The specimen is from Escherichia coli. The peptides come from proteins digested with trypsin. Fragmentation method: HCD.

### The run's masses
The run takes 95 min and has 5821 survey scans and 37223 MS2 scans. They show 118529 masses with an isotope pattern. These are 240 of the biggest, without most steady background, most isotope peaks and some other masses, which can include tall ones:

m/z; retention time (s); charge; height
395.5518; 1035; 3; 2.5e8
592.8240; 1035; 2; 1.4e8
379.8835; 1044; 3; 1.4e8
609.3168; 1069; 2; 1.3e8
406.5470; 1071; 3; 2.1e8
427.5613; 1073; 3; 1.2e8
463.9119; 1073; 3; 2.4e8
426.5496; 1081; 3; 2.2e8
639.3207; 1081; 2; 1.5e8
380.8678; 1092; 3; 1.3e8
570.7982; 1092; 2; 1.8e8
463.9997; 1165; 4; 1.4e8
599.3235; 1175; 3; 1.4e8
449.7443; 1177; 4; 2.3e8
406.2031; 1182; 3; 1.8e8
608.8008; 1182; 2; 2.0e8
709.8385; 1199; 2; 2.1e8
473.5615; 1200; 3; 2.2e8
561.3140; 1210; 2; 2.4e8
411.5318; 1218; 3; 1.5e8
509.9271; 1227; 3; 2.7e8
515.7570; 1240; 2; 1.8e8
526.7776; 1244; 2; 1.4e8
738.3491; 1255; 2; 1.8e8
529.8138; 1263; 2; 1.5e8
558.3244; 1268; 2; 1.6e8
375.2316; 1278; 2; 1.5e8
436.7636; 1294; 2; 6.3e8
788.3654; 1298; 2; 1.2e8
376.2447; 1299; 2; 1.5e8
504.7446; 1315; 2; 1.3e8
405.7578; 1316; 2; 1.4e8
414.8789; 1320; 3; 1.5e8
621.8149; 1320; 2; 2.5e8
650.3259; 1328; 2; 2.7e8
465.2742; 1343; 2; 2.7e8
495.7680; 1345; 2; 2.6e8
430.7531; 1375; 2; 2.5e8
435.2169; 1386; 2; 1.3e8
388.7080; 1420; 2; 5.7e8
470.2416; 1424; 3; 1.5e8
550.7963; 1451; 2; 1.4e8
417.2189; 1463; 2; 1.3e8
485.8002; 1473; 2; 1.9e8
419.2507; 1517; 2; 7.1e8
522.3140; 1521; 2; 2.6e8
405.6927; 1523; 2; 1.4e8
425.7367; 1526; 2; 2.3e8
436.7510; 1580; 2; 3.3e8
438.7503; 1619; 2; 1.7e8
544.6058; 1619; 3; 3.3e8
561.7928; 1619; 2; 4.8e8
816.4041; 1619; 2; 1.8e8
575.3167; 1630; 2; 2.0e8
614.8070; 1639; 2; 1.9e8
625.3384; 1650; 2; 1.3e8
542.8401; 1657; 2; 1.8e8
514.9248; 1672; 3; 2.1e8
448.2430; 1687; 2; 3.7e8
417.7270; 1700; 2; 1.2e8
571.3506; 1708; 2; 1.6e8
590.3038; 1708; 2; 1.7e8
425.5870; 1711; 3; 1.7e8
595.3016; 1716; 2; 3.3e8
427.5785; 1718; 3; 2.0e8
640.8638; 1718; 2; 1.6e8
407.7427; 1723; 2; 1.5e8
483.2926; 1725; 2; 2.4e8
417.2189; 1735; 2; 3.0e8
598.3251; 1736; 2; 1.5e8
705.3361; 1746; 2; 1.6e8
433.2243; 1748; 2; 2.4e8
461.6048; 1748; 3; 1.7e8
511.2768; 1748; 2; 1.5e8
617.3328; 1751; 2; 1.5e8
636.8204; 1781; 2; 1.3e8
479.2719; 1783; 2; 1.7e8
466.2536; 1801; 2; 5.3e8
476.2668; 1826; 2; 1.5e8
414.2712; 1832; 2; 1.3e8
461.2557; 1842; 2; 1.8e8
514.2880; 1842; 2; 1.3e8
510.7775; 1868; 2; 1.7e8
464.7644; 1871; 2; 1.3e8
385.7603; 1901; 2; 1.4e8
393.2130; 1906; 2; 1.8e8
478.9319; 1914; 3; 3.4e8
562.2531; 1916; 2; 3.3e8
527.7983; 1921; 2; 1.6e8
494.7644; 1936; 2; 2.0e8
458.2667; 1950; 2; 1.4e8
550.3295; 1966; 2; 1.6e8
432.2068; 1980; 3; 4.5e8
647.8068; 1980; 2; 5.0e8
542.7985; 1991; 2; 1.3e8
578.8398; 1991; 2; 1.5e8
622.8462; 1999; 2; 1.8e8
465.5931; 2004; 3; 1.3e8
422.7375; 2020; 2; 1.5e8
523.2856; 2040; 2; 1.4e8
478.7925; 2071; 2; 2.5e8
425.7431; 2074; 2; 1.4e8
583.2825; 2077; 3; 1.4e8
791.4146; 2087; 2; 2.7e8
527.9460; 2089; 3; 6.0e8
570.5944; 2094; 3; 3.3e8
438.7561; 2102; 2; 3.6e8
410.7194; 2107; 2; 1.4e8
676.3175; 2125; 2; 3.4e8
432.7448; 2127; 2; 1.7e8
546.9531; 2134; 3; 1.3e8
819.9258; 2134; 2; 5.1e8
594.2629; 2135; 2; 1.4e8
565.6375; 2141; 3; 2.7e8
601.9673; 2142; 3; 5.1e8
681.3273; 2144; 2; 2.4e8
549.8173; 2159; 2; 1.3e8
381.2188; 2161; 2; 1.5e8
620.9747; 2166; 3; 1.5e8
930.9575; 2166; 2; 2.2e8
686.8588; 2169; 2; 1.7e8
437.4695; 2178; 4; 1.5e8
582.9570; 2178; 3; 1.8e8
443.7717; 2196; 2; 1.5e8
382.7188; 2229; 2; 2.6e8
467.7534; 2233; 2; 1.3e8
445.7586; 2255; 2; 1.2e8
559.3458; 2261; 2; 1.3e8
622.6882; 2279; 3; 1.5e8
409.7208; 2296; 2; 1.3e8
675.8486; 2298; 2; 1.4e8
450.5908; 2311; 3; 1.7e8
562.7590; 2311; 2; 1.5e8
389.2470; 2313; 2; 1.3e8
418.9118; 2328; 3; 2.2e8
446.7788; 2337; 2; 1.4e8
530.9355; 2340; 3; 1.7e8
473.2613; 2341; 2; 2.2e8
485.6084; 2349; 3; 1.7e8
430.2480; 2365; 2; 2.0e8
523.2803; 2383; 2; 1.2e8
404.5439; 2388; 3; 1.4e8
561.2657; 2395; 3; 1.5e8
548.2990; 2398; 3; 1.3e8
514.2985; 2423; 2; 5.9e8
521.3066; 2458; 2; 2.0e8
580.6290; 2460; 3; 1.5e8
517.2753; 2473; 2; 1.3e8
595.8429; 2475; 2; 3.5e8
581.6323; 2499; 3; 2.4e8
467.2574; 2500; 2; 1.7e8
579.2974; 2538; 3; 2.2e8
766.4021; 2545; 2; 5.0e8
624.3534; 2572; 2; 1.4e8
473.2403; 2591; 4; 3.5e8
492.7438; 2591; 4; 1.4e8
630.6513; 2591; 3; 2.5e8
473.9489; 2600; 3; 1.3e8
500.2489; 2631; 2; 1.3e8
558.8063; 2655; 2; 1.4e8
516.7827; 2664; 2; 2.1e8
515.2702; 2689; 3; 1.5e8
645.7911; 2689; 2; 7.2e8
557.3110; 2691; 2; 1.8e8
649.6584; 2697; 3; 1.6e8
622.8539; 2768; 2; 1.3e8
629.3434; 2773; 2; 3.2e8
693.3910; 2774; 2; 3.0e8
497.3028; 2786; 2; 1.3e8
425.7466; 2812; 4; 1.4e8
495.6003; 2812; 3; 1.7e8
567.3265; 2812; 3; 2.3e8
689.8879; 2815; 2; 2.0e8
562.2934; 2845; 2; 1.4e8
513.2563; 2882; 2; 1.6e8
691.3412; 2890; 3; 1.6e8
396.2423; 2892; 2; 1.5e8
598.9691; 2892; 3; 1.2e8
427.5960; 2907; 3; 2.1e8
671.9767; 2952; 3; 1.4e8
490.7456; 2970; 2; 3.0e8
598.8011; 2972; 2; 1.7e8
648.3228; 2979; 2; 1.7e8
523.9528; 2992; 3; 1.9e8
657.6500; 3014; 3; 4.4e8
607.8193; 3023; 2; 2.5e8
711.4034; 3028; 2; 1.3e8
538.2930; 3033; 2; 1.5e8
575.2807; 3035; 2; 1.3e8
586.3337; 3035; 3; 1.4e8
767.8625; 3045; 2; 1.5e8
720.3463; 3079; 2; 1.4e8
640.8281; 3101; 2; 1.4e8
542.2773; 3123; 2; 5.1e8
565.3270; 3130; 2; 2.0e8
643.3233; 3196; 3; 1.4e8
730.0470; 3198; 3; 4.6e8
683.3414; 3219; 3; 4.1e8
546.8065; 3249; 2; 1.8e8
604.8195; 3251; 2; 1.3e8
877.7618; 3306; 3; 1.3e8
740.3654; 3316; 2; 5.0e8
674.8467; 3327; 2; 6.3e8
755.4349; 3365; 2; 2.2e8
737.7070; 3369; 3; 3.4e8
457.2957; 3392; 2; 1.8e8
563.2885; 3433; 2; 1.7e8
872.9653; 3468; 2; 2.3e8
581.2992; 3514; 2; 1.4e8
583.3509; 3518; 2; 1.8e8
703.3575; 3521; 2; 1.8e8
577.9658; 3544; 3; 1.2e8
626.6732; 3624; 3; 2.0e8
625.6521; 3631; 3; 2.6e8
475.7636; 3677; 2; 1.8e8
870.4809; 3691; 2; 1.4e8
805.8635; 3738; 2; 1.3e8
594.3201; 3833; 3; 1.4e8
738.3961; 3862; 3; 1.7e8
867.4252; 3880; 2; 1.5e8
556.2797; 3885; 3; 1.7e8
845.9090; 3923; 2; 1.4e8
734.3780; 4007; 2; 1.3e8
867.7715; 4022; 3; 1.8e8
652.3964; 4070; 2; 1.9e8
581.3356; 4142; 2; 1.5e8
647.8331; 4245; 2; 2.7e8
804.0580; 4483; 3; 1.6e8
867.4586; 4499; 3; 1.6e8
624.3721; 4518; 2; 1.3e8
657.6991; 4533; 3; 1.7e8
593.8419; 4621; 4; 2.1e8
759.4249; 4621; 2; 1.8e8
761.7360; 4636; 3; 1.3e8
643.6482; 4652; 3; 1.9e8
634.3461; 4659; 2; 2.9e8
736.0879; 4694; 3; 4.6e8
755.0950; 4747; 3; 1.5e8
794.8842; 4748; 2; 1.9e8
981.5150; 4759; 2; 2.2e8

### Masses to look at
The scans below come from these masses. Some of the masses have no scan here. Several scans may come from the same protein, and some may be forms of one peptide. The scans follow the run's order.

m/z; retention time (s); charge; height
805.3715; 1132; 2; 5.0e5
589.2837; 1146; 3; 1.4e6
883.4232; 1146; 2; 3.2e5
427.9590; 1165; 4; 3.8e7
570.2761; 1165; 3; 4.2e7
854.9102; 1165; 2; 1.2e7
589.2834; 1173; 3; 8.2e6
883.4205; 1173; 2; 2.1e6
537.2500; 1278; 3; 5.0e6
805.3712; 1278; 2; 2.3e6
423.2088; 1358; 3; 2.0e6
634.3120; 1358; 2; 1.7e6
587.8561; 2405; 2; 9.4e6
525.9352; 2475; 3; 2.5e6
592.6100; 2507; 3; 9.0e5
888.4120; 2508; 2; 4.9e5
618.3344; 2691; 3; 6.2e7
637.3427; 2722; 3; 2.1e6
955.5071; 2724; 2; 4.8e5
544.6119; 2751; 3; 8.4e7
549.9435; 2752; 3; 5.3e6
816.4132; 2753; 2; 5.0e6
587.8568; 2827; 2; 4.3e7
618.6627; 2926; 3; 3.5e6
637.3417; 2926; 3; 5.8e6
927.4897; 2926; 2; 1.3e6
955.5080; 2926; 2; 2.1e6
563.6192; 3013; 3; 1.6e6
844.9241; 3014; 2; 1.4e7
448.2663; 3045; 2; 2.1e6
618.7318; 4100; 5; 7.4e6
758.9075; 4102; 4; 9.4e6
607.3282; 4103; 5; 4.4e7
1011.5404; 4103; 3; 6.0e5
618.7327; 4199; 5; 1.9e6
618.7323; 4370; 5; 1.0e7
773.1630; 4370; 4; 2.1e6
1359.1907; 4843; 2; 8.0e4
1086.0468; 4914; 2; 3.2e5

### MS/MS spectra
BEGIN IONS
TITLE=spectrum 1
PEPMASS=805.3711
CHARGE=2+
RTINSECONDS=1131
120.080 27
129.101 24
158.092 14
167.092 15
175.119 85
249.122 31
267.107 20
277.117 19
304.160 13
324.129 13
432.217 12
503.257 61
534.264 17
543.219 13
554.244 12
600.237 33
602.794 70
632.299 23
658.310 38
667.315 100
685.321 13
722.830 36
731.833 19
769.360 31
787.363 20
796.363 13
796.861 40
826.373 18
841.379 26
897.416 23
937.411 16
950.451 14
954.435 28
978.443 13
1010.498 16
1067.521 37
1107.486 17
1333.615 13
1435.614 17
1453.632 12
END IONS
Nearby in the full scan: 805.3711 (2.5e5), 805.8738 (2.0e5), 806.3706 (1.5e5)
Likeliest peptide: FEEHLQH[Carbamidomethyl]EAQER - uncertain
Fragment annotation: 120.080: imm. F, 158.092: y1-NH3, 175.119: y1, 249.122: a2, 267.107: internal-EH, 277.117: b2, 304.160: y2, 324.129: internal-H[Carbamidomethyl]E, 432.217: y3, 503.257: y4, 534.264: y8++, 543.219: b4, 554.244: b8++, 602.794: y9++, 632.299: y5, 658.310: y10-H2O++, 667.315: y10++, 722.830: y11-H2O++, 731.833: y11++, 796.363: prec-H2O++, 796.861: prec-NH3++, 826.373: y6, 937.411: y7-NH3, 950.451: a7, 954.435: y7, 978.443: b7, 1067.521: y8, 1107.486: b8, 1333.615: y10, 1435.614: b11

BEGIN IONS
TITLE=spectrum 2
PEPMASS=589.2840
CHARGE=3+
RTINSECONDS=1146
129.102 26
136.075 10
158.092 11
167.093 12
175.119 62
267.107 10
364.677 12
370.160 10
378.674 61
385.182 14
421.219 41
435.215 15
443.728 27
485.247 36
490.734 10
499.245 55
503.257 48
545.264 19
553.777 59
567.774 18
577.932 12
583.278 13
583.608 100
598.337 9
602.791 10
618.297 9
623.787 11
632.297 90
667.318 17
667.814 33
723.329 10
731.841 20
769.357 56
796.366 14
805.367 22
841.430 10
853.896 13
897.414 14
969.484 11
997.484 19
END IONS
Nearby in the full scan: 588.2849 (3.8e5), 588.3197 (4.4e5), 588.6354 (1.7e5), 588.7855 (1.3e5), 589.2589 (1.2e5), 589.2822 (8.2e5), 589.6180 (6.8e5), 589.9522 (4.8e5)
Likeliest peptide: RFEEH[Carbamidomethyl]LQHEAQER - probable
Fragment annotation: 158.092: y1-NH3, 175.119: y1, 267.107: internal-HE, 370.160: b5-NH3++, 378.674: b5++, 385.182: y6++, 435.215: b6++, 485.247: y4-H2O, 490.734: b7-NH3++, 499.245: b7++, 503.257: y4, 567.774: b8++, 583.278: prec-H2O+++, 583.608: prec-NH3+++, 602.791: y9++, 623.787: b9-NH3++, 632.297: y5, 667.318: y10++, 667.814: b10++, 723.329: b11-NH3++, 731.841: b11++, 769.357: y6, 796.366: b12++, 805.367: y12++, 897.414: y7, 969.484: a7, 997.484: b7

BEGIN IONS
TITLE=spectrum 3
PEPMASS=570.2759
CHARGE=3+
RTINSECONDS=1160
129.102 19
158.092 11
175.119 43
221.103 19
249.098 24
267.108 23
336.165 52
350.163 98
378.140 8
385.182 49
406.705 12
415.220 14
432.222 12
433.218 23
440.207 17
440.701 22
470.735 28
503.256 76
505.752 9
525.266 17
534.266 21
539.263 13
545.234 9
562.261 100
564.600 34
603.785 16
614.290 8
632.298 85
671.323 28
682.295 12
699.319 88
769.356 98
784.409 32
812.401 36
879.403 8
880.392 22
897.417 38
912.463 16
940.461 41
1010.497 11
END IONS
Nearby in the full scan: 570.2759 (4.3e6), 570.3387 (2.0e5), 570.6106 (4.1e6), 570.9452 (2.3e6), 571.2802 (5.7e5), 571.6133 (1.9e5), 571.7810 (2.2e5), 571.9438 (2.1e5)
Compared with scan 2, the neutral mass is about 57.02 Da lighter. Recurring here: scan 2's y1, y4, y5, y6, y6++ and y7. Moved by the same mass, divided by the ion's charge: scan 2's b5++ to 350.163, b6++ to 406.705, b7 to 940.461, b7++ to 470.735, b8++ to 539.263.
Likeliest peptide: RFEEHLQHEAQER - secure
Fragment annotation: 158.092: y1-NH3, 175.119: y1, 249.098: internal-EH-H2O, 267.108: internal-EH, 350.163: b5++, 385.182: y6++, 406.705: b6++, 432.222: y3, 433.218: b3, 440.207: y7-H2O++, 440.701: y7-NH3++, 470.735: b7++, 503.256: y4, 505.752: y8++, 534.266: a4, 539.263: b8++, 545.234: b4-NH3, 562.261: b4, 564.600: prec-NH3+++, 603.785: b9++, 614.290: y5-H2O, 632.298: y5, 671.323: a5, 682.295: b5-NH3, 699.319: b5, 769.356: y6, 784.409: a6, 812.401: b6, 879.403: y7-H2O, 880.392: y7-NH3, 897.417: y7, 912.463: a7, 940.461: b7, 1010.497: y8

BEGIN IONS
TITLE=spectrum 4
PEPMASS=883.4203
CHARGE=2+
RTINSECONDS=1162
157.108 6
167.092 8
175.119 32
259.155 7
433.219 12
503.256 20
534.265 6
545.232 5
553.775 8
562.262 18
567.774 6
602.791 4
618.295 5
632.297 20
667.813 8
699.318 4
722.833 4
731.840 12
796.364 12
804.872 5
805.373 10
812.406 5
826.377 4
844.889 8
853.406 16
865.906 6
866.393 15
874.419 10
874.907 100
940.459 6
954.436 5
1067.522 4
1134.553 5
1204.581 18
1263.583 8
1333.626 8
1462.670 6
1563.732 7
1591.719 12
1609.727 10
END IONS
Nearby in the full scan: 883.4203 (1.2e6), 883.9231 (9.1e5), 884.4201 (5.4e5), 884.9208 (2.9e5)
Same neutral mass as scan 2, in a different charge state and at about the same time. A modification may sit on another residue here, which would move the fragments between the two sites. Shared peaks include scan 2's b10++, b11++, b12++, y1, y4, y5, y9++ and y12++.
Likeliest peptide: RFEEHLQH[Carbamidomethyl]EAQER - favoured
Fragment annotation: 157.108: y1-H2O, 175.119: y1, 433.219: b3, 503.256: y4, 534.265: y8++, 545.232: b4-NH3, 562.262: b4, 567.774: b8++, 602.791: y9++, 632.297: y5, 667.813: b10++, 699.318: b5, 722.833: b11-H2O++, 731.840: b11++, 796.364: b12++, 805.373: y12++, 812.406: b6, 826.377: y6, 874.419: prec-H2O++, 874.907: prec-NH3++, 940.459: b7, 954.436: y7, 1067.522: y8, 1134.553: b8, 1204.581: y9, 1263.583: b9, 1333.626: y10, 1462.670: b11, 1563.732: a12, 1591.719: b12, 1609.727: y12

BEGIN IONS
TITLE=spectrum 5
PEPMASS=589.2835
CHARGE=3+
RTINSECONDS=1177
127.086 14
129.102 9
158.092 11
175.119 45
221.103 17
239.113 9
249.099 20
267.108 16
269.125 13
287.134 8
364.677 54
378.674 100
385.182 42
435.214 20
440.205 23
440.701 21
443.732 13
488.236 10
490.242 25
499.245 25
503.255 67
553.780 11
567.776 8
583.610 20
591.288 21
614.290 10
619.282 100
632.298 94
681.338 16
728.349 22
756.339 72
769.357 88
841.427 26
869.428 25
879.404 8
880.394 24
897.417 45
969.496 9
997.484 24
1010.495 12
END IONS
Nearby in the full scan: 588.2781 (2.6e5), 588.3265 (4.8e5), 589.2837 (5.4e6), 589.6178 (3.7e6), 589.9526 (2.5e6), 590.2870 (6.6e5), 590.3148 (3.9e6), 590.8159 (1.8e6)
Same precursor as scan 2. A modification may sit on another residue here, which would move the fragments between the two sites. The peaks in common include that scan's b7++, b8++, y1, y4, y5, y6, y6++ and y7.
Likeliest peptide: [Carbamidomethyl]-RFEEHLQHEAQER - favoured
Fragment annotation: 158.092: y1-NH3, 175.119: y1, 239.113: internal-EH-CO, 249.099: internal-EH-H2O, 267.108: internal-EH, 287.134: y2-NH3, 378.674: b5++, 385.182: y6++, 435.214: b6++, 440.205: y7-H2O++, 440.701: y7-NH3++, 490.242: b3, 499.245: b7++, 503.255: y4, 567.776: b8++, 583.610: prec-NH3+++, 591.288: a4, 614.290: y5-H2O, 619.282: b4, 632.298: y5, 728.349: a5, 756.339: b5, 769.357: y6, 841.427: a6, 869.428: b6, 879.404: y7-H2O, 880.394: y7-NH3, 897.417: y7, 997.484: b7, 1010.495: y8

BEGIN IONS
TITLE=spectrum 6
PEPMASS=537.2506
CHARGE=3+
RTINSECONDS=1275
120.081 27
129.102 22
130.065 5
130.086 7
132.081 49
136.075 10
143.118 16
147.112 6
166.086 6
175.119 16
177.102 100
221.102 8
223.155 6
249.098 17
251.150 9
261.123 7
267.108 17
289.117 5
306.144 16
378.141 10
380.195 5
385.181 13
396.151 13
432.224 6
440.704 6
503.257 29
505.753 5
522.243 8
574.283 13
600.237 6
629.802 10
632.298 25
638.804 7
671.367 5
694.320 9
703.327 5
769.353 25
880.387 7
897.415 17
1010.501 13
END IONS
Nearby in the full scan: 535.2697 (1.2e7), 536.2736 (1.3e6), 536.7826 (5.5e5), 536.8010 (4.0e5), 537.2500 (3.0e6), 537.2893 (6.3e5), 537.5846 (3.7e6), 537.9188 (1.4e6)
Against scan 3, the neutral mass is about 99.08 Da lighter. The peaks in common include that scan's y1, y4, y5, y6, y6++, y7, y8 and y8++. Shifted by that mass: scan 3's b5 to 600.237 (b4 here).
Likeliest peptide: [Carbamidomethyl]-FEEHLQHEAQER - probable
Fragment annotation: 120.081: imm. F, 175.119: y1, 177.102: a1, 223.155: internal-HL-CO, 249.098: internal-EH-H2O, 251.150: internal-HL, 267.108: internal-EH, 306.144: a2, 378.141: internal-EEH-H2O, 380.195: internal-EHL, 385.181: y6++, 396.151: internal-EEH, 503.257: y4, 505.753: y8++, 574.283: y9++, 600.237: b4, 629.802: y10-H2O++, 632.298: y5, 638.804: y10++, 694.320: y11-H2O++, 703.327: y11++, 769.353: y6, 880.387: y7-NH3, 897.415: y7, 1010.501: y8

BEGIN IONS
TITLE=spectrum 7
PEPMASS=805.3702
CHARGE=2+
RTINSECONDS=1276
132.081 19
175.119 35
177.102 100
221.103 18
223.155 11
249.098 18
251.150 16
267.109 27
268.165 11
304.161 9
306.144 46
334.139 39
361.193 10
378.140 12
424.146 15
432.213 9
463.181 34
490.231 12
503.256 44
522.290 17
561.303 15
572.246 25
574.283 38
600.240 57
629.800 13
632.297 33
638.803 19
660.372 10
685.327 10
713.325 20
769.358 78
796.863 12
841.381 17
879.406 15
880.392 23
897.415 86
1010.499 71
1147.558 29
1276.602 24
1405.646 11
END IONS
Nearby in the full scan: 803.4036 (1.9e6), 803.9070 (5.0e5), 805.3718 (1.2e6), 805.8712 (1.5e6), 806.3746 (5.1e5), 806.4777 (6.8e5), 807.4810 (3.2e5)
Same neutral mass as scan 6, at another charge and at about the same time. The peaks in common include scan 6's y1, y4, y5, y6, y7, y8, y9++ and y10++.
Likeliest peptide: [Carbamidomethyl]-FEEHLQHEAQER - probable
Fragment annotation: 175.119: y1, 177.102: a1, 223.155: internal-HL-CO, 249.098: internal-EH-H2O, 251.150: internal-HL, 267.109: internal-EH, 304.161: y2, 306.144: a2, 334.139: b2, 463.181: b3, 503.256: y4, 572.246: a4, 574.283: y9++, 600.240: b4, 629.800: y10-H2O++, 632.297: y5, 638.803: y10++, 685.327: a5, 713.325: b5, 769.358: y6, 796.863: prec-NH3++, 841.381: b6, 879.406: y7-H2O, 880.392: y7-NH3, 897.415: y7, 1010.499: y8, 1147.558: y9, 1276.602: y10, 1405.646: y11

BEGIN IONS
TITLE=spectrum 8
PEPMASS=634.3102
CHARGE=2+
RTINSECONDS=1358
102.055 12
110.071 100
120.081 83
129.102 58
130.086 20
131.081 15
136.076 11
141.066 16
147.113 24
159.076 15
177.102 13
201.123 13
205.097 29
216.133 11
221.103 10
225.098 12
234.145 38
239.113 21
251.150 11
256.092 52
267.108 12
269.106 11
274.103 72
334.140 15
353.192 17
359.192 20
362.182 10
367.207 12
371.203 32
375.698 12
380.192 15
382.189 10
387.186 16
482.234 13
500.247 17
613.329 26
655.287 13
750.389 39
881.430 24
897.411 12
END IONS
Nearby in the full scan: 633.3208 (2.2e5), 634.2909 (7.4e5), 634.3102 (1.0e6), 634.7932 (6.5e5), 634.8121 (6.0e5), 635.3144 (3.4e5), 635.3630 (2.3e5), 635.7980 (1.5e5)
Likeliest peptide: ASDLMHLEHSK - secure
Fragment annotation: 102.055: imm. E, 110.071: imm. H, 129.102: y1-H2O, 130.086: y1-NH3, 131.081: a2, 141.066: b2-H2O, 147.113: y1, 159.076: b2, 216.133: y2-H2O, 225.098: internal-HS, 234.145: y2, 239.113: internal-EH-CO, 251.150: internal-HL, 256.092: b3-H2O, 267.108: internal-EH, 269.106: internal-MH, 274.103: b3, 353.192: y3-H2O, 359.192: a4, 362.182: internal-HLE-H2O, 371.203: y3, 375.698: y6++, 380.192: internal-HLE, 382.189: internal-LMH, 387.186: b4, 482.234: y4-H2O, 500.247: y4, 613.329: y5, 655.287: b6, 750.389: y6, 881.430: y7, 897.411: b8

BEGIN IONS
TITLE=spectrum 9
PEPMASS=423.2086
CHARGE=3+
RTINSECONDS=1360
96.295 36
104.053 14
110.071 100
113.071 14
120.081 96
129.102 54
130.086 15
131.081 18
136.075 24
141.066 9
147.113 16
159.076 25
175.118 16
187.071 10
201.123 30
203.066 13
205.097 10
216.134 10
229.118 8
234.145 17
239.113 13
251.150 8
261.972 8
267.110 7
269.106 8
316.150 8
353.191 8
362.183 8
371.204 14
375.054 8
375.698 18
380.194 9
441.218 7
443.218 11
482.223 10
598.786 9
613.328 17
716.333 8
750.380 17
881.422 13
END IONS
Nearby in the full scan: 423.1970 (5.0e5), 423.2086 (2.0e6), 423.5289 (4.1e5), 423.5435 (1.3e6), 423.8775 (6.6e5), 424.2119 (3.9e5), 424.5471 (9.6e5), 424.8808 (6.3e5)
The same neutral mass as scan 8, in a different charge state and at about the same time. The peaks in common include scan 8's b2, y1, y2, y3, y5, y6++ and y7.
Likeliest peptide: ASDLMHLEHSK - secure
Fragment annotation: 104.053: imm. M, 110.071: imm. H, 129.102: y1-H2O, 130.086: y1-NH3, 131.081: a2, 141.066: b2-H2O, 147.113: y1, 159.076: b2, 201.123: internal-DL-CO, 203.066: internal-SD, 216.134: y2-H2O, 229.118: internal-DL, 234.145: y2, 239.113: internal-EH-CO, 251.150: internal-HL, 267.110: internal-EH, 269.106: internal-MH, 316.150: internal-SDL, 353.191: y3-H2O, 362.183: internal-HLE-H2O, 371.204: y3, 375.698: y6++, 380.194: internal-HLE, 441.218: y7++, 598.786: y10++, 613.328: y5, 881.422: y7

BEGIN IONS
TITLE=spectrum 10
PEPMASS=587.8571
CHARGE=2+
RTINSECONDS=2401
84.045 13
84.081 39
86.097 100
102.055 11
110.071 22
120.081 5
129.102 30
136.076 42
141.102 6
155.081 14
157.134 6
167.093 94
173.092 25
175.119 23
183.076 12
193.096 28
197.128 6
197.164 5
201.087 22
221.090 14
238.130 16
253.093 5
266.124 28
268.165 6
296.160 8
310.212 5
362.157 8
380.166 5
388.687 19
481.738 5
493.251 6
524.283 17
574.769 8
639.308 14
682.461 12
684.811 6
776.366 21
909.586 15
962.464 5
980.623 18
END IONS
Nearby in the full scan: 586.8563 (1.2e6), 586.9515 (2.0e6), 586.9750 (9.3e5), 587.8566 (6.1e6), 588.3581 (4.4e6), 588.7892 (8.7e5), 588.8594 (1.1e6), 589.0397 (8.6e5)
Likeliest peptide: H[Carbamidomethyl]ANLPVLVVR - favoured or [Carbamidomethyl]-HANLPVLVVR - outside chance
Same sequence; the site is what is uncertain.
Fragment annotation (first sequence): 86.097: imm. L/I, 110.071: imm. H, 167.093: a1, 175.119: y1, 197.128: internal-PV, 238.130: a2, 266.124: b2, 310.212: internal-LPV, 362.157: b3-H2O, 380.166: b3, 493.251: b4, 682.461: y6, 909.586: y8, 980.623: y9

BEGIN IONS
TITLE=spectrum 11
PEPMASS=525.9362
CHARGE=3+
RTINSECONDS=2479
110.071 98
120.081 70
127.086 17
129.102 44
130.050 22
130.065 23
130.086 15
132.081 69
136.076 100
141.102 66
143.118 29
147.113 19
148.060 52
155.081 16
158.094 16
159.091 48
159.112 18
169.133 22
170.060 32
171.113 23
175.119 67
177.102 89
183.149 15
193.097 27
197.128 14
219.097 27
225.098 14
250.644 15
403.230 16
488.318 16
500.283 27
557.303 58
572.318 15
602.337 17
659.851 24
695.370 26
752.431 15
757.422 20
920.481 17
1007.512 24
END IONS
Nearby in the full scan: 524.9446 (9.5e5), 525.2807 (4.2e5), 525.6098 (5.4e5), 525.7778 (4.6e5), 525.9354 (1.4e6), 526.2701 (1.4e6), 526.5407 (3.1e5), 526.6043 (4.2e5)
Likeliest peptide: [Carbamidomethyl]-FGAVHSYSIGPVER - favoured or FGAVH[Carbamidomethyl]SYSIGPVER - outside chance
Same sequence; the site is what is uncertain.
Fragment annotation (first sequence): 110.071: imm. H, 120.081: imm. F, 127.086: internal-GP-CO, 136.076: imm. Y, 143.118: internal-AV-CO, 155.081: internal-GP, 158.094: y1-NH3, 169.133: internal-PV-CO, 171.113: internal-AV, 175.119: y1, 177.102: a1, 197.128: internal-PV, 225.098: internal-HS, 250.644: y4++, 403.230: y3, 500.283: y4, 557.303: y5, 757.422: y7, 920.481: y8, 1007.512: y9

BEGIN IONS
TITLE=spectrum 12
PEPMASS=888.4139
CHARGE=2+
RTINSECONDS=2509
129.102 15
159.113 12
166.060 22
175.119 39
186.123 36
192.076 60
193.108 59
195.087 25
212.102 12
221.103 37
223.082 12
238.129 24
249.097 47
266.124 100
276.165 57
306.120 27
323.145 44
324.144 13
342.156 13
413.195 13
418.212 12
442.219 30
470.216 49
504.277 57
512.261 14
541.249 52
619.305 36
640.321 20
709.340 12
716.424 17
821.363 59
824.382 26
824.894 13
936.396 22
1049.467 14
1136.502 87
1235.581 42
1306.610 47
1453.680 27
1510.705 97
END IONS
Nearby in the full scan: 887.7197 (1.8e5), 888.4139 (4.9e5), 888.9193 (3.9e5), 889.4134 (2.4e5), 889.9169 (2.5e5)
Likeliest peptide: [Carbamidomethyl]-AHGFAVSLDSDDVETR - probable
Fragment annotation: 175.119: y1, 195.087: internal-HG, 238.129: a2, 266.124: b2, 276.165: y2, 323.145: b3, 342.156: internal-HGF, 413.195: internal-HGFA, 442.219: a4, 470.216: b4, 504.277: y4, 541.249: b5, 619.305: y5, 640.321: b6, 709.340: b7-H2O, 821.363: y7, 824.382: y15++, 936.396: y8, 1049.467: y9, 1136.502: y10, 1235.581: y11, 1306.610: y12, 1453.680: y13, 1510.705: y14

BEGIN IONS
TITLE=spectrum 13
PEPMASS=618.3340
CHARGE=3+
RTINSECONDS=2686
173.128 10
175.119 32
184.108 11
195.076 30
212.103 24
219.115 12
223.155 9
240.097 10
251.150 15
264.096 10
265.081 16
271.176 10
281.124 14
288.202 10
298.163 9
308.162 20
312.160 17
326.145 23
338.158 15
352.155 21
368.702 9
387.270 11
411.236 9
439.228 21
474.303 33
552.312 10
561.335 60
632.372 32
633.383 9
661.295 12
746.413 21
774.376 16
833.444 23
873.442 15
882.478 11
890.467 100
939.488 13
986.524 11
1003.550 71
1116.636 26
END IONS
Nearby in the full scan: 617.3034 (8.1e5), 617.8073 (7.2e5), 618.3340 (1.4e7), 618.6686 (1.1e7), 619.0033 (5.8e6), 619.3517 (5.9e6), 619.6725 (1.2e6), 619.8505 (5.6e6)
Likeliest peptide: NPSISTHLLGSNASSVIR - secure
Fragment annotation: 175.119: y1, 184.108: a2, 195.076: b2-NH3, 212.103: b2, 223.155: internal-HL-CO, 251.150: internal-HL, 271.176: y2-NH3, 281.124: b3-H2O, 288.202: y2, 326.145: internal-STH, 387.270: y3, 439.228: internal-ISTH, 474.303: y4, 561.335: y5, 632.372: y6, 746.413: y7, 833.444: y8, 873.442: y9-NH3, 890.467: y9, 986.524: y10-NH3, 1003.550: y10, 1116.636: y11

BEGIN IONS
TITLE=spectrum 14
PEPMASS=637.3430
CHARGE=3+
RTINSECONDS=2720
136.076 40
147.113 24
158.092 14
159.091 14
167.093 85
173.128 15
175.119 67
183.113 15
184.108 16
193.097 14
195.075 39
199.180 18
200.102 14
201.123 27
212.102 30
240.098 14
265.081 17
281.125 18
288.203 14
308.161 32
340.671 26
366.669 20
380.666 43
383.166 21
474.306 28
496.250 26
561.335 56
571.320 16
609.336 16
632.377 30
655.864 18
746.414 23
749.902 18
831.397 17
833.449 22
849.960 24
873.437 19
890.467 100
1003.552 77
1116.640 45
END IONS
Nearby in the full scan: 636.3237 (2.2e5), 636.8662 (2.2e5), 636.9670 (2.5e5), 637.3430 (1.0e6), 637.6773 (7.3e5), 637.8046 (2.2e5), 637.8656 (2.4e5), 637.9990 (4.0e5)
Relative to scan 13, the neutral mass is about 57.03 Da heavier. The peaks in common include that scan's y4, y5, y6, y7, y8, y9, y10 and y11.
Likeliest peptide: NPSISTH[Carbamidomethyl]LLGSNASSVIR - probable
Fragment annotation: 158.092: y1-NH3, 173.128: internal-SI-CO, 175.119: y1, 183.113: internal-SI-H2O, 184.108: a2, 195.075: b2-NH3, 201.123: internal-SI, 212.102: b2, 281.125: b3-H2O, 288.203: y2, 383.166: internal-STH[Carbamidomethyl], 474.306: y4, 496.250: internal-ISTH[Carbamidomethyl], 561.335: y5, 632.377: y6, 655.864: y12++, 746.414: y7, 749.902: y14++, 833.449: y8, 849.960: y16++, 873.437: y9-NH3, 890.467: y9, 1003.552: y10, 1116.640: y11

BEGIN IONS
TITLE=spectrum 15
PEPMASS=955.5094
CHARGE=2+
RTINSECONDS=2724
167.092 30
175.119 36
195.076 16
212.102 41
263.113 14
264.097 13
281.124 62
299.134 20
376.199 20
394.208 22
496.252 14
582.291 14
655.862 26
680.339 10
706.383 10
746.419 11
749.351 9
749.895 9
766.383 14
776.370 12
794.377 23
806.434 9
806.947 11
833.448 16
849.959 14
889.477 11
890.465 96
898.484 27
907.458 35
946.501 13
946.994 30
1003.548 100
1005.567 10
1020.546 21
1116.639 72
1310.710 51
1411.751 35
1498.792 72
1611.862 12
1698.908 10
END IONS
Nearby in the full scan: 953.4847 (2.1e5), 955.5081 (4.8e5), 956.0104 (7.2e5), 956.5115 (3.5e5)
The same neutral mass as scan 14, at another charge and at about the same time. The peaks in common include scan 14's y7, y8, y9, y10, y11, y12++, y14++ and y16++.
Likeliest peptide: NPSISTH[Carbamidomethyl]LLGSNASSVIR - probable
Fragment annotation: 175.119: y1, 195.076: b2-NH3, 212.102: b2, 281.124: b3-H2O, 299.134: b3, 394.208: b4-H2O, 496.252: internal-ISTH[Carbamidomethyl], 582.291: b6-H2O, 655.862: y12++, 706.383: y13++, 746.419: y7, 749.895: y14++, 766.383: a7, 776.370: b7-H2O, 794.377: b7, 806.434: y15++, 833.448: y8, 849.959: y16++, 889.477: y17-H2O++, 890.465: y9, 898.484: y17++, 907.458: b8, 946.501: prec-H2O++, 946.994: prec-NH3++, 1003.548: y10, 1020.546: b9, 1116.639: y11, 1310.710: y12, 1411.751: y13, 1498.792: y14, 1611.862: y15, 1698.908: y16

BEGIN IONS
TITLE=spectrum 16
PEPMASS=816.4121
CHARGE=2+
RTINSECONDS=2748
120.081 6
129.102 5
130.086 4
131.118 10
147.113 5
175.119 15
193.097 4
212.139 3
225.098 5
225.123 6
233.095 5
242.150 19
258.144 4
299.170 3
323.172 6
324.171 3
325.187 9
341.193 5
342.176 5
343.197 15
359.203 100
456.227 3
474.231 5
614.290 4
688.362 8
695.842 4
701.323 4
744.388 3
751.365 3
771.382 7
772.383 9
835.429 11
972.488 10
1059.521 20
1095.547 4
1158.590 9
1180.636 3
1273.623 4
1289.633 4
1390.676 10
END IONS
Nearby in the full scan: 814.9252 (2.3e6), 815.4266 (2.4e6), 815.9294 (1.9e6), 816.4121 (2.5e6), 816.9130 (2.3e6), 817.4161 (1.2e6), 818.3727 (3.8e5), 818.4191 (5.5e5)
Likeliest peptide: LQTMVSHFTIDPSR - secure
Fragment annotation: 120.081: imm. F, 175.119: y1, 225.098: internal-SH, 225.123: b2-NH3, 233.095: internal-TM, 242.150: b2, 325.187: b3-H2O, 341.193: y3-H2O, 342.176: y3-NH3, 343.197: b3, 359.203: y3, 456.227: b4-H2O, 688.362: y6, 695.842: y12++, 751.365: y13-NH3++, 835.429: y7, 972.488: y8, 1059.521: y9, 1158.590: b10, 1273.623: b11, 1289.633: y11, 1390.676: y12

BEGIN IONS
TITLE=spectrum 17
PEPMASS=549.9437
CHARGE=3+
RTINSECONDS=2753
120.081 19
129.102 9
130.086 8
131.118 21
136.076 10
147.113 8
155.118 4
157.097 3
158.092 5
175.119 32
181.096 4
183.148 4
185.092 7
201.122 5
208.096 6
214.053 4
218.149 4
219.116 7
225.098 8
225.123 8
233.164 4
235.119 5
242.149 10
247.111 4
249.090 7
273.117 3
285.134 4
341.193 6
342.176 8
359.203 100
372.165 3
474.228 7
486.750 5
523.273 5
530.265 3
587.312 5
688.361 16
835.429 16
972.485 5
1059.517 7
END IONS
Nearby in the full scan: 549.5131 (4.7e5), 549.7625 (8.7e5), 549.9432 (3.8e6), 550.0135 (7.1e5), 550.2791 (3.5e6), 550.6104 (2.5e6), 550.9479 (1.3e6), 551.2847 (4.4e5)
Against scan 16, this peptide measures about 16.00 Da heavier. Recurring here: that scan's b2, y1, y3, y6, y7, y8 and y9.
Likeliest peptide: LQTM[Oxidation]VSHFTIDPSR - secure
Fragment annotation: 120.081: imm. F, 157.097: internal-PS-CO, 158.092: y1-NH3, 175.119: y1, 185.092: internal-PS, 219.116: internal-M[Oxidation]V-CO, 225.098: internal-SH, 225.123: b2-NH3, 242.149: b2, 247.111: internal-M[Oxidation]V, 249.090: internal-TM[Oxidation], 285.134: internal-HF, 341.193: y3-H2O, 342.176: y3-NH3, 359.203: y3, 372.165: internal-SHF, 474.228: y4, 486.750: y8++, 530.265: y9++, 587.312: y5, 688.361: y6, 835.429: y7, 972.485: y8, 1059.517: y9

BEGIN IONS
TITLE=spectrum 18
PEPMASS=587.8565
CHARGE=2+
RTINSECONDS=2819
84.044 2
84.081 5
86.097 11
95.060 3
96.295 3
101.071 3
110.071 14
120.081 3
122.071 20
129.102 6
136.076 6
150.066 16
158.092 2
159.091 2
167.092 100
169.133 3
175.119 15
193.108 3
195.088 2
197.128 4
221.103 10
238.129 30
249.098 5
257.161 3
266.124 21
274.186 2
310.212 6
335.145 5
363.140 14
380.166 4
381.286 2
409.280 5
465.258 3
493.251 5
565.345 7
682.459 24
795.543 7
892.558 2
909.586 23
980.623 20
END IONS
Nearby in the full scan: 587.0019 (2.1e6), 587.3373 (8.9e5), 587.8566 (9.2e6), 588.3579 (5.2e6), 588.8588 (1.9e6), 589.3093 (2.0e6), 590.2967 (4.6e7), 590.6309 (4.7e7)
Likeliest peptide: H[Carbamidomethyl]ANLPVLVVR - uncertain or [Carbamidomethyl]-HANLPVLVVR - outside chance
Same sequence; the site is what is uncertain.
Fragment annotation (first sequence): 86.097: imm. L/I, 110.071: imm. H, 158.092: y1-NH3, 167.092: a1, 169.133: internal-PV-CO, 175.119: y1, 197.128: internal-PV, 238.129: a2, 257.161: y2-NH3, 266.124: b2, 274.186: y2, 310.212: internal-LPV, 363.140: b3-NH3, 380.166: b3, 409.280: internal-PVLV, 465.258: a4, 493.251: b4, 682.459: y6, 795.543: y7, 892.558: y8-NH3, 909.586: y8, 980.623: y9

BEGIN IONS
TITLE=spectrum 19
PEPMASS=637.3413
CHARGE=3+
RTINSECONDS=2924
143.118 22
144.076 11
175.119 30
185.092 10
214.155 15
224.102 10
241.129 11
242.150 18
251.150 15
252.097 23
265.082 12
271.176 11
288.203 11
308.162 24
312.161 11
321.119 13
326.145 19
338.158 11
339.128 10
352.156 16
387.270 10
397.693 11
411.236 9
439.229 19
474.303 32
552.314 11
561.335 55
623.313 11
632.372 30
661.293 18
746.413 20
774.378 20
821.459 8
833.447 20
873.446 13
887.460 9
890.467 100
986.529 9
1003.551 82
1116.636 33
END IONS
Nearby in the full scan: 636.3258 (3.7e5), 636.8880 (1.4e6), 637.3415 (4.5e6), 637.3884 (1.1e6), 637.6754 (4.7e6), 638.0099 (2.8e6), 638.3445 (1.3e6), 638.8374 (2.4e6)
Same neutral mass as scan 15, at another charge, but 3 min later. A modification may sit on another residue here, which would move the fragments between the two sites. Shared peaks include that scan's y1, y7, y8, y9, y10 and y11.
Likeliest peptide: [Carbamidomethyl]-NPSISTHLLGSNASSVIR - favoured
Fragment annotation: 144.076: a1, 175.119: y1, 185.092: internal-PS, 241.129: a2, 251.150: internal-HL, 252.097: b2-NH3, 271.176: y2-NH3, 288.203: y2, 326.145: internal-STH, 339.128: b3-NH3, 387.270: y3, 397.693: b7++, 439.229: internal-ISTH, 474.303: y4, 561.335: y5, 623.313: internal-PSISTH, 632.372: y6, 746.413: y7, 833.447: y8, 873.446: y9-NH3, 890.467: y9, 986.529: y10-NH3, 1003.551: y10, 1116.636: y11

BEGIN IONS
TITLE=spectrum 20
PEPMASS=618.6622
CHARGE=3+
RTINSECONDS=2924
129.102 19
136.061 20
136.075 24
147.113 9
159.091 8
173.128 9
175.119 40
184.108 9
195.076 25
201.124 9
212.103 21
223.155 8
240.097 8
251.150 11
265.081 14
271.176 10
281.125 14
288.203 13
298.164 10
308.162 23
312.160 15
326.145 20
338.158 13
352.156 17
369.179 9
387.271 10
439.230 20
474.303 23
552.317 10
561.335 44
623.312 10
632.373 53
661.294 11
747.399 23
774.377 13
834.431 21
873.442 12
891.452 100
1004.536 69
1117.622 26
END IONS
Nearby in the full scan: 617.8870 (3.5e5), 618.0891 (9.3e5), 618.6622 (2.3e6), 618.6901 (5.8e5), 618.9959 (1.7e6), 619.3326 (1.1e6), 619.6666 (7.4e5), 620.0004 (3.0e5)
Against scan 13, this peptide measures about 0.98 Da heavier. Recurring here: scan 13's b2, y1, y2, y3, y4, y5 and y6. Moved by the same mass: that scan's y7 to 747.399, y8 to 834.431, y9 to 891.452, y10 to 1004.536, y11 to 1117.622.
Likeliest peptide: NPSISTHLLGSN[Deamidated]ASSVIR - secure
Fragment annotation: 173.128: internal-SI-CO, 175.119: y1, 184.108: a2, 195.076: b2-NH3, 201.124: internal-SI, 212.103: b2, 223.155: internal-HL-CO, 251.150: internal-HL, 271.176: y2-NH3, 281.125: b3-H2O, 288.203: y2, 326.145: internal-STH, 369.179: b7++, 387.271: y3, 439.230: internal-ISTH, 474.303: y4, 561.335: y5, 623.312: internal-PSISTH, 632.373: y6, 747.399: y7, 834.431: y8, 873.442: y9-H2O, 891.452: y9, 1004.536: y10, 1117.622: y11

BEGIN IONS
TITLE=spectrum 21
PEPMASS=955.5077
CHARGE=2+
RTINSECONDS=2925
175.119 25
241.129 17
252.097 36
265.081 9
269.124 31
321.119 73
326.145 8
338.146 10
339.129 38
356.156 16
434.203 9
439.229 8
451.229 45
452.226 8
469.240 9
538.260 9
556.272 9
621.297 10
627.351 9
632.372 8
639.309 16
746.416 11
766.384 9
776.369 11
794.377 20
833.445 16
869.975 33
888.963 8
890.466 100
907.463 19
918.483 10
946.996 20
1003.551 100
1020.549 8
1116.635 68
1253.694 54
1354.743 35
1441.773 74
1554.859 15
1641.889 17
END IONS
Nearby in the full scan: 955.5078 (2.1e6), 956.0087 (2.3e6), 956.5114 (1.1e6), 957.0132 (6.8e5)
The same precursor as scan 15, but 3 min later. A modification may sit on another residue here, which would move the fragments between the two sites. Shared peaks include scan 15's b8, b9, y1, y7, y8, y9, y10 and y11.
Likeliest peptide: [Carbamidomethyl]-NPSISTHLLGSNASSVIR - favoured
Fragment annotation: 175.119: y1, 241.129: a2, 252.097: b2-NH3, 269.124: b2, 326.145: internal-STH, 338.146: b3-H2O, 339.129: b3-NH3, 356.156: b3, 439.229: internal-ISTH, 451.229: b4-H2O, 469.240: b4, 538.260: b5-H2O, 556.272: b5, 627.351: y12++, 632.372: y6, 639.309: b6-H2O, 746.416: y7, 766.384: a7, 776.369: b7-H2O, 794.377: b7, 833.445: y8, 869.975: y17++, 890.466: y9, 907.463: b8, 946.996: prec-NH3++, 1003.551: y10, 1020.549: b9, 1116.635: y11, 1253.694: y12, 1354.743: y13, 1441.773: y14, 1554.859: y15, 1641.889: y16

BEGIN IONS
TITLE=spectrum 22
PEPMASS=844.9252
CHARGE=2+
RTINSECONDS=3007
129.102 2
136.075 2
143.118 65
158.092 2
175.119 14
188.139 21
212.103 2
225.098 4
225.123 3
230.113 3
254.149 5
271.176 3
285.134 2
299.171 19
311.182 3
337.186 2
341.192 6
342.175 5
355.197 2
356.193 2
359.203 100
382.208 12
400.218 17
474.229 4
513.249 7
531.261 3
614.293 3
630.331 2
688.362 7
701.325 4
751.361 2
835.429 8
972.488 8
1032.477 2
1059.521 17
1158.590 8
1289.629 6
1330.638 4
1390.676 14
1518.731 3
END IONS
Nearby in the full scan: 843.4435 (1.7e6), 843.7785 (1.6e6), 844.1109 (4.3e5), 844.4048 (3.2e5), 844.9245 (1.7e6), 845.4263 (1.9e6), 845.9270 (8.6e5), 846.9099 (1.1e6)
Against scan 16, this peptide measures about 57.03 Da heavier. The peaks in common include that scan's y1, y3, y6, y7, y8, y9, y11 and y12. Moved by the same mass: that scan's b2 to 299.171, b3 to 400.218, b11 to 1330.638.
Likeliest peptide: [Carbamidomethyl]-LQTMVSHFTIDPSR - probable
Fragment annotation: 143.118: a1, 158.092: y1-NH3, 175.119: y1, 212.103: internal-QT-H2O, 225.098: internal-SH, 230.113: internal-QT, 271.176: a2, 285.134: internal-HF, 299.171: b2, 341.192: y3-H2O, 342.175: y3-NH3, 359.203: y3, 382.208: b3-H2O, 400.218: b3, 474.229: y4, 513.249: b4-H2O, 531.261: b4, 630.331: b5, 688.362: y6, 751.361: y13-NH3++, 835.429: y7, 972.488: y8, 1059.521: y9, 1158.590: y10, 1289.629: y11, 1330.638: b11, 1390.676: y12, 1518.731: y13

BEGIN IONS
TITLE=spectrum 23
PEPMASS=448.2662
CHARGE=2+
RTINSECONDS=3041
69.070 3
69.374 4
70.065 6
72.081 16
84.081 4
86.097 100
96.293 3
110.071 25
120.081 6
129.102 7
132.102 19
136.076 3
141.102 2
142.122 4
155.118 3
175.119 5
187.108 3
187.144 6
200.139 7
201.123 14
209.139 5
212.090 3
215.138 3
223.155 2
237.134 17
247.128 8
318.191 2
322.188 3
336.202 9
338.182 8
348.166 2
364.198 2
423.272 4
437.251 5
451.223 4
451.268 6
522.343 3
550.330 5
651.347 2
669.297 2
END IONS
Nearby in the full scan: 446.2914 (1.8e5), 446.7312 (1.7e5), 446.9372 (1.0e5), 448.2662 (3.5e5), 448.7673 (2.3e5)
Likeliest peptide: LTVHVVDI - secure
Fragment annotation: 72.081: imm. V, 86.097: imm. L/I, 110.071: imm. H, 132.102: y1, 187.144: a2, 201.123: internal-TV, 209.139: internal-VH-CO, 215.138: b2, 237.134: internal-VH, 247.128: y2, 336.202: internal-VHV, 338.182: internal-TVH, 423.272: a4, 437.251: internal-TVHV, 451.268: b4, 550.330: b5

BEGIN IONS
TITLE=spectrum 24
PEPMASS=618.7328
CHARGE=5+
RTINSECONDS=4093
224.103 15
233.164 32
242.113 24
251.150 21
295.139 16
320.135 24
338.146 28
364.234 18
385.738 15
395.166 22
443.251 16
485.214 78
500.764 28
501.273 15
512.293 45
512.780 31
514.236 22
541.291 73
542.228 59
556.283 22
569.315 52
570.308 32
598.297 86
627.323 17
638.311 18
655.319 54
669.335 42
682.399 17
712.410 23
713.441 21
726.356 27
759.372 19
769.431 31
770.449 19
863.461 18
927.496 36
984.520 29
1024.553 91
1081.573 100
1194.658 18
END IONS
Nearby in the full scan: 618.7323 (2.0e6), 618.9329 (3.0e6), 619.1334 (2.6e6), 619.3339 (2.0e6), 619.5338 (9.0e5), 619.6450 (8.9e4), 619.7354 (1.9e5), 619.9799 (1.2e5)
Likeliest peptide: HAEFLAQDDGVIHLLHVLPGSASLSLH[Carbamidomethyl]R - outside chance
Fragment annotation: 224.103: internal-PGS-H2O, 242.113: internal-PGS, 251.150: internal-IH, 320.135: b3-H2O, 338.146: b3, 364.234: internal-IHL, 485.214: b4, 541.291: y10++, 569.315: y4, 598.297: b5, 669.335: b6, 682.399: y5, 769.431: y6, 927.496: y8, 984.520: y9, 1081.573: y10, 1194.658: y11

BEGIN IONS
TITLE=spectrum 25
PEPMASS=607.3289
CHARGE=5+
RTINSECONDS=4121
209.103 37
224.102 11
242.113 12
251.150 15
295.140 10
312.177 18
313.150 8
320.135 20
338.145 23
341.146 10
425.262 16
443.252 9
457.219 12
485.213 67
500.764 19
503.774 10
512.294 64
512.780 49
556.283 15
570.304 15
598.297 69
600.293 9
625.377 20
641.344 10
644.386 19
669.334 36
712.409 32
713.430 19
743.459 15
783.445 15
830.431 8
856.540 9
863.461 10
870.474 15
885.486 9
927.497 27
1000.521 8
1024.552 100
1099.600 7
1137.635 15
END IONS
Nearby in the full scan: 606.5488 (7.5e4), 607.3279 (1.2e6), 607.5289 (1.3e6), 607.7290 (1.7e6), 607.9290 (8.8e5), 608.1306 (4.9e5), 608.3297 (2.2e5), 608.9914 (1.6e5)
Likeliest peptide: HAEFLAQDDGVIHLLHVLPGSASLSLHR - secure
Fragment annotation: 209.103: b2, 224.102: internal-PGS-H2O, 242.113: internal-PGS, 251.150: internal-IH, 312.177: y2, 313.150: internal-PGSA, 320.135: b3-H2O, 338.145: b3, 425.262: y3, 457.219: a4, 485.213: b4, 503.774: y10-H2O++, 512.294: y4, 512.780: y10++, 570.304: a5, 598.297: b5, 625.377: y5, 641.344: a6, 669.334: b6, 712.409: y6, 783.445: y7, 830.431: b15++, 870.474: y8, 927.497: y9, 1024.552: y10, 1137.635: y11

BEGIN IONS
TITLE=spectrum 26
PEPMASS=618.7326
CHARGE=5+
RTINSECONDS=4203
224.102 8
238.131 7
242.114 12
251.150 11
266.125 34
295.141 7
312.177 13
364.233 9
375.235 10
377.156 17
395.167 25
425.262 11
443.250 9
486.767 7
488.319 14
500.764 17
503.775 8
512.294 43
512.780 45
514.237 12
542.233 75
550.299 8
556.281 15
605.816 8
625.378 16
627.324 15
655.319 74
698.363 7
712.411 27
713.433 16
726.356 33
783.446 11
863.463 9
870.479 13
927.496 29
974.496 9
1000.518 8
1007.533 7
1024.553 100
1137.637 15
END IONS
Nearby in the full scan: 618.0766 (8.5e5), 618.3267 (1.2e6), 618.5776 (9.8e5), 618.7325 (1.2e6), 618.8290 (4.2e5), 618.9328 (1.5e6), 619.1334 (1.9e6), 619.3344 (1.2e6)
Compared with scan 25, this peptide measures about 57.02 Da heavier. The peaks in common include that scan's y5, y6, y7, y8, y9, y10, y10++ and y11. Shifted by that mass: that scan's b2 to 266.125, b3 to 395.167, b4 to 542.233, b5 to 655.319, b6 to 726.356.
Likeliest peptide: [Carbamidomethyl]-HAEFLAQDDGVIHLLHVLPGSASLSLHR - favoured
Fragment annotation: 224.102: internal-PGS-H2O, 238.131: a2, 242.114: internal-PGS, 251.150: internal-IH, 266.125: b2, 312.177: y2, 364.233: internal-IHL, 377.156: b3-H2O, 395.167: b3, 425.262: y3, 503.775: y10-H2O++, 512.294: y4, 512.780: y10++, 514.237: a4, 542.233: b4, 625.378: y5, 627.324: a5, 655.319: b5, 698.363: a6, 712.411: y6, 726.356: b6, 783.446: y7, 870.479: y8, 927.496: y9, 1007.533: y10-NH3, 1024.553: y10, 1137.637: y11

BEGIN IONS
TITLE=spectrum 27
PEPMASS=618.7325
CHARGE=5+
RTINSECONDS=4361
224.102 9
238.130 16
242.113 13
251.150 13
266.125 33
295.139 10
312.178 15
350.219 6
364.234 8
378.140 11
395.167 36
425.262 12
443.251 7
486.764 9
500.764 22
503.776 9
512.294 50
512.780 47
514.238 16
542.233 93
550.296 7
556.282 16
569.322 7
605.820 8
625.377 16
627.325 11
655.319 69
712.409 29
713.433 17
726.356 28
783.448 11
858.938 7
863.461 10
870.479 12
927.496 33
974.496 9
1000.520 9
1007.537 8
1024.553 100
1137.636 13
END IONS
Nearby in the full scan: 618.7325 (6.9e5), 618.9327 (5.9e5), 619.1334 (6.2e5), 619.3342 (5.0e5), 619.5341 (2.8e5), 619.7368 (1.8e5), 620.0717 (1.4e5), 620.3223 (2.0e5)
Compared with scan 25, the neutral mass is about 57.02 Da heavier. Shared peaks include scan 25's y5, y6, y7, y8, y9, y10, y10++ and y11. Shifted by that mass: scan 25's b2 to 266.125, b3 to 395.167, b4 to 542.233, b5 to 655.319, b6 to 726.356.
Likeliest peptide: [Carbamidomethyl]-HAEFLAQDDGVIHLLHVLPGSASLSLHR - favoured
Fragment annotation: 224.102: internal-PGS-H2O, 238.130: a2, 242.113: internal-PGS, 251.150: internal-IH, 266.125: b2, 312.178: y2, 350.219: internal-VIH, 364.234: internal-IHL, 395.167: b3, 425.262: y3, 503.776: y10-H2O++, 512.294: y4, 512.780: y10++, 514.238: a4, 542.233: b4, 569.322: y11++, 625.377: y5, 627.325: a5, 655.319: b5, 712.409: y6, 726.356: b6, 783.448: y7, 858.938: b15++, 870.479: y8, 927.496: y9, 1024.553: y10, 1137.636: y11

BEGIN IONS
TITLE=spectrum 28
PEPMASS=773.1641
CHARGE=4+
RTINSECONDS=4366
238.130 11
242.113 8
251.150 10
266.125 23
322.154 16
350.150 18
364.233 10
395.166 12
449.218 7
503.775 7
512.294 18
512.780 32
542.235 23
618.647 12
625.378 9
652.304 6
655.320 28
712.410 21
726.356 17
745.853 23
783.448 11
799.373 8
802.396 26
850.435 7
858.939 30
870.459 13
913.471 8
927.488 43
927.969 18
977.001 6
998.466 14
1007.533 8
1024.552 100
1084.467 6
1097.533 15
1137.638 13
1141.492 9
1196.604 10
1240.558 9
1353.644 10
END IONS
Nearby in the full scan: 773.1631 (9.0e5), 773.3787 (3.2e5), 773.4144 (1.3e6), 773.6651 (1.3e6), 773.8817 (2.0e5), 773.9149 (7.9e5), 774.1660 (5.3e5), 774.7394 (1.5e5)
Likeliest peptide: [Carbamidomethyl]-HAEFLAQDDGVIHLLHVLPGSASLSLHR - outside chance or H[Carbamidomethyl]AEFLAQDDGVIHLLHVLPGSASLSLHR - outside chance
Same sequence; the site is what is uncertain.
Fragment annotation (first sequence): 238.130: a2, 242.113: internal-PGS, 251.150: internal-IH, 266.125: b2, 364.233: internal-IHL, 395.166: b3, 503.775: y10-H2O++, 512.294: y4, 512.780: y10++, 542.235: b4, 618.647: b16+++, 625.378: y5, 655.320: b5, 712.410: y6, 726.356: b6, 745.853: b13++, 783.448: y7, 802.396: b14++, 858.939: b15++, 977.001: b17++, 1007.533: y10-NH3, 1024.552: y10, 1084.467: b9, 1137.638: y11, 1141.492: b10, 1240.558: b11, 1353.644: b12

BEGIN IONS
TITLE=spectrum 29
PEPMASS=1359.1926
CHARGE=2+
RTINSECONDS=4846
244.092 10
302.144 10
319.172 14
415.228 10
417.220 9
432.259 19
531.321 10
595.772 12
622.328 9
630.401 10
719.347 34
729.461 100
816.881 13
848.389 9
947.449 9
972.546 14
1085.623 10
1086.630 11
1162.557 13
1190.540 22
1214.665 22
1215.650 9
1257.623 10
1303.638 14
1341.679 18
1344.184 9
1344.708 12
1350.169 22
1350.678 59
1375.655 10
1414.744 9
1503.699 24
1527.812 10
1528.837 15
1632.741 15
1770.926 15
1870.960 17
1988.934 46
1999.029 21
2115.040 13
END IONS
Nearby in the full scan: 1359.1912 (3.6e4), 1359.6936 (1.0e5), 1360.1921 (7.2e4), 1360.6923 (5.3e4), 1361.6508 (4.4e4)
Likeliest peptide: [Carbamidomethyl]-FGSVRDEVNELAEELGADVVVIGSR - uncertain
Fragment annotation: 244.092: internal-NE, 302.144: y3-NH3, 319.172: y3, 415.228: y4-NH3, 432.259: y4, 531.321: y5, 630.401: y6, 719.347: b6, 729.461: y7, 816.881: b14++, 848.389: b7, 947.449: b8, 972.546: y10, 1085.623: y11, 1086.630: y11 13C, 1190.540: b10, 1214.665: y12, 1303.638: b11, 1350.169: prec-H2O++, 1350.678: prec-NH3++, 1414.744: y14, 1503.699: b13, 1527.812: y15, 1632.741: b14, 1770.926: y17, 1988.934: b18, 1999.029: y19

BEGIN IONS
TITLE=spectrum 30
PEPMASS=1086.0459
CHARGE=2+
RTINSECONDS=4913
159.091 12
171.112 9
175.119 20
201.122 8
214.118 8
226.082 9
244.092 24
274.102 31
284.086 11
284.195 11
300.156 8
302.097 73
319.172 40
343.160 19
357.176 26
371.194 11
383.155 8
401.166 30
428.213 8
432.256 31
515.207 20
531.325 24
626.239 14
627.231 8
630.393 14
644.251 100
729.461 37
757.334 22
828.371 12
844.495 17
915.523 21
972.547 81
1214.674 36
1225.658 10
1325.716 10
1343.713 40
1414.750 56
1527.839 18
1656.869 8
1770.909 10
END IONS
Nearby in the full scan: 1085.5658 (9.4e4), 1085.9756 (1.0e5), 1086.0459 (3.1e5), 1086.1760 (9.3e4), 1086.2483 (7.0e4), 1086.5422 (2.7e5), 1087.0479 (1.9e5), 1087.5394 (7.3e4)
Likeliest peptide: [Carbamidomethyl]-DEVNELAEELGADVVVIGSR - uncertain or D[Carbamidomethyl]EVNELAEELGADVVVIGSR - outside chance or DE[Carbamidomethyl]VNELAEELGADVVVIGSR - outside chance
Same sequence; the site is what is uncertain.
Fragment annotation (first sequence): 171.112: internal-LG, 175.119: y1, 214.118: internal-VN, 226.082: internal-NE-H2O, 244.092: internal-NE, 274.102: a2, 284.086: b2-H2O, 300.156: internal-ELG, 302.097: b2, 319.172: y3, 343.160: internal-EVN, 357.176: internal-NEL, 371.194: internal-ELGA, 383.155: b3-H2O, 401.166: b3, 428.213: internal-NELA, 432.256: y4, 515.207: b4, 531.325: y5, 626.239: b5-H2O, 630.393: y6, 644.251: b5, 729.461: y7, 757.334: b6, 828.371: b7, 915.523: y9, 972.547: y10, 1214.674: y12, 1343.713: y13, 1414.750: y14, 1527.839: y15, 1656.869: y16, 1770.909: y17

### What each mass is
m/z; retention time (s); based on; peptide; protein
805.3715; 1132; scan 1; FEEHLQH[Carbamidomethyl]EAQER (uncertain); uspG, if the peptide is right
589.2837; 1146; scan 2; RFEEH[Carbamidomethyl]LQHEAQER; uspG
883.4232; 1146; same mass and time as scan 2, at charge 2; RFEEH[Carbamidomethyl]LQHEAQER; uspG
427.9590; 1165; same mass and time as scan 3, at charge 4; RFEEHLQHEAQER; uspG
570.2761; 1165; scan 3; RFEEHLQHEAQER; uspG
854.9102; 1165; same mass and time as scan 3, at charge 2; RFEEHLQHEAQER; uspG
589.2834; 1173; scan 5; [Carbamidomethyl]-RFEEHLQHEAQER (uncertain); uspG, if the peptide is right
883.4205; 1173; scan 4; RFEEHLQH[Carbamidomethyl]EAQER (uncertain); uspG, if the peptide is right
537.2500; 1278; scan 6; [Carbamidomethyl]-FEEHLQHEAQER; uspG
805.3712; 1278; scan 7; [Carbamidomethyl]-FEEHLQHEAQER; uspG
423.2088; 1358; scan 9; ASDLMHLEHSK; yciT
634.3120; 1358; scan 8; ASDLMHLEHSK; yciT
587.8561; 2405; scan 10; H[Carbamidomethyl]ANLPVLVVR (site uncertain); uspG
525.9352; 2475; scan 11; [Carbamidomethyl]-FGAVHSYSIGPVER (uncertain); yciT, if the peptide is right
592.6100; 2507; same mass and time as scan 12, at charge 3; [Carbamidomethyl]-AHGFAVSLDSDDVETR; yciT
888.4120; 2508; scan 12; [Carbamidomethyl]-AHGFAVSLDSDDVETR; yciT
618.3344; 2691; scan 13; NPSISTHLLGSNASSVIR; uspG
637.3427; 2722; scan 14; NPSISTH[Carbamidomethyl]LLGSNASSVIR; uspG
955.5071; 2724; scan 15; NPSISTH[Carbamidomethyl]LLGSNASSVIR; uspG
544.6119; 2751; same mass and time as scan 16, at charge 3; LQTMVSHFTIDPSR; uspG
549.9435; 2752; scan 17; LQTM[Oxidation]VSHFTIDPSR; uspG
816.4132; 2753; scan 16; LQTMVSHFTIDPSR; uspG
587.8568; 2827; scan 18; H[Carbamidomethyl]ANLPVLVVR (site uncertain); uspG
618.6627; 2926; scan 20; NPSISTHLLGSN[Deamidated]ASSVIR; uspG
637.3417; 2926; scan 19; [Carbamidomethyl]-NPSISTHLLGSNASSVIR (uncertain); uspG, if the peptide is right
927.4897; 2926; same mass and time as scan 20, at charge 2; NPSISTHLLGSN[Deamidated]ASSVIR; uspG
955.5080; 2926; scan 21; [Carbamidomethyl]-NPSISTHLLGSNASSVIR (uncertain); uspG, if the peptide is right
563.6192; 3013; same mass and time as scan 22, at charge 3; [Carbamidomethyl]-LQTMVSHFTIDPSR; uspG
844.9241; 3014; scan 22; [Carbamidomethyl]-LQTMVSHFTIDPSR; uspG
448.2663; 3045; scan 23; LTVHVVDI; a variant or close relative of yciT
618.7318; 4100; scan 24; HAEFLAQDDGVIHLLHVLPGSASLSLH[Carbamidomethyl]R (only a guess); uspG, if the peptide is right
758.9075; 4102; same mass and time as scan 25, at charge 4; HAEFLAQDDGVIHLLHVLPGSASLSLHR; uspG
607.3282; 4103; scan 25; HAEFLAQDDGVIHLLHVLPGSASLSLHR; uspG
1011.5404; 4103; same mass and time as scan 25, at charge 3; HAEFLAQDDGVIHLLHVLPGSASLSLHR; uspG
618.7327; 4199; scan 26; [Carbamidomethyl]-HAEFLAQDDGVIHLLHVLPGSASLSLHR (uncertain); uspG, if the peptide is right
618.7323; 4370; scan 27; [Carbamidomethyl]-HAEFLAQDDGVIHLLHVLPGSASLSLHR (uncertain); uspG, if the peptide is right
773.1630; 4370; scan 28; [Carbamidomethyl]-HAEFLAQDDGVIHLLHVLPGSASLSLHR (only a guess); uspG, if the peptide is right
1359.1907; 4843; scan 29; [Carbamidomethyl]-FGSVRDEVNELAEELGADVVVIGSR (uncertain); uspG, if the peptide is right
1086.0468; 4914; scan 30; [Carbamidomethyl]-DEVNELAEELGADVVVIGSR (uncertain); uspG, if the peptide is right

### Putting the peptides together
- Scans 2, 3, 6, 7, 10, 13, 14, 15, 16, 17, 18, 20, 22 and 25: 6 peptides of Universal stress protein UP12 (uspG, P39177). These scans cover residues 23-50, 57-83 and 115-142 of its 142 residues. Scans 1, 4, 5, 19, 21, 24, 26, 27, 28, 29 and 30 may belong here too.
- Scans 8, 9, 12 and 23: 3 peptides of Uncharacterized HTH-type transcriptional regulator YciT (yciT, P76034) or of its close relatives. Scan 11 may belong here too.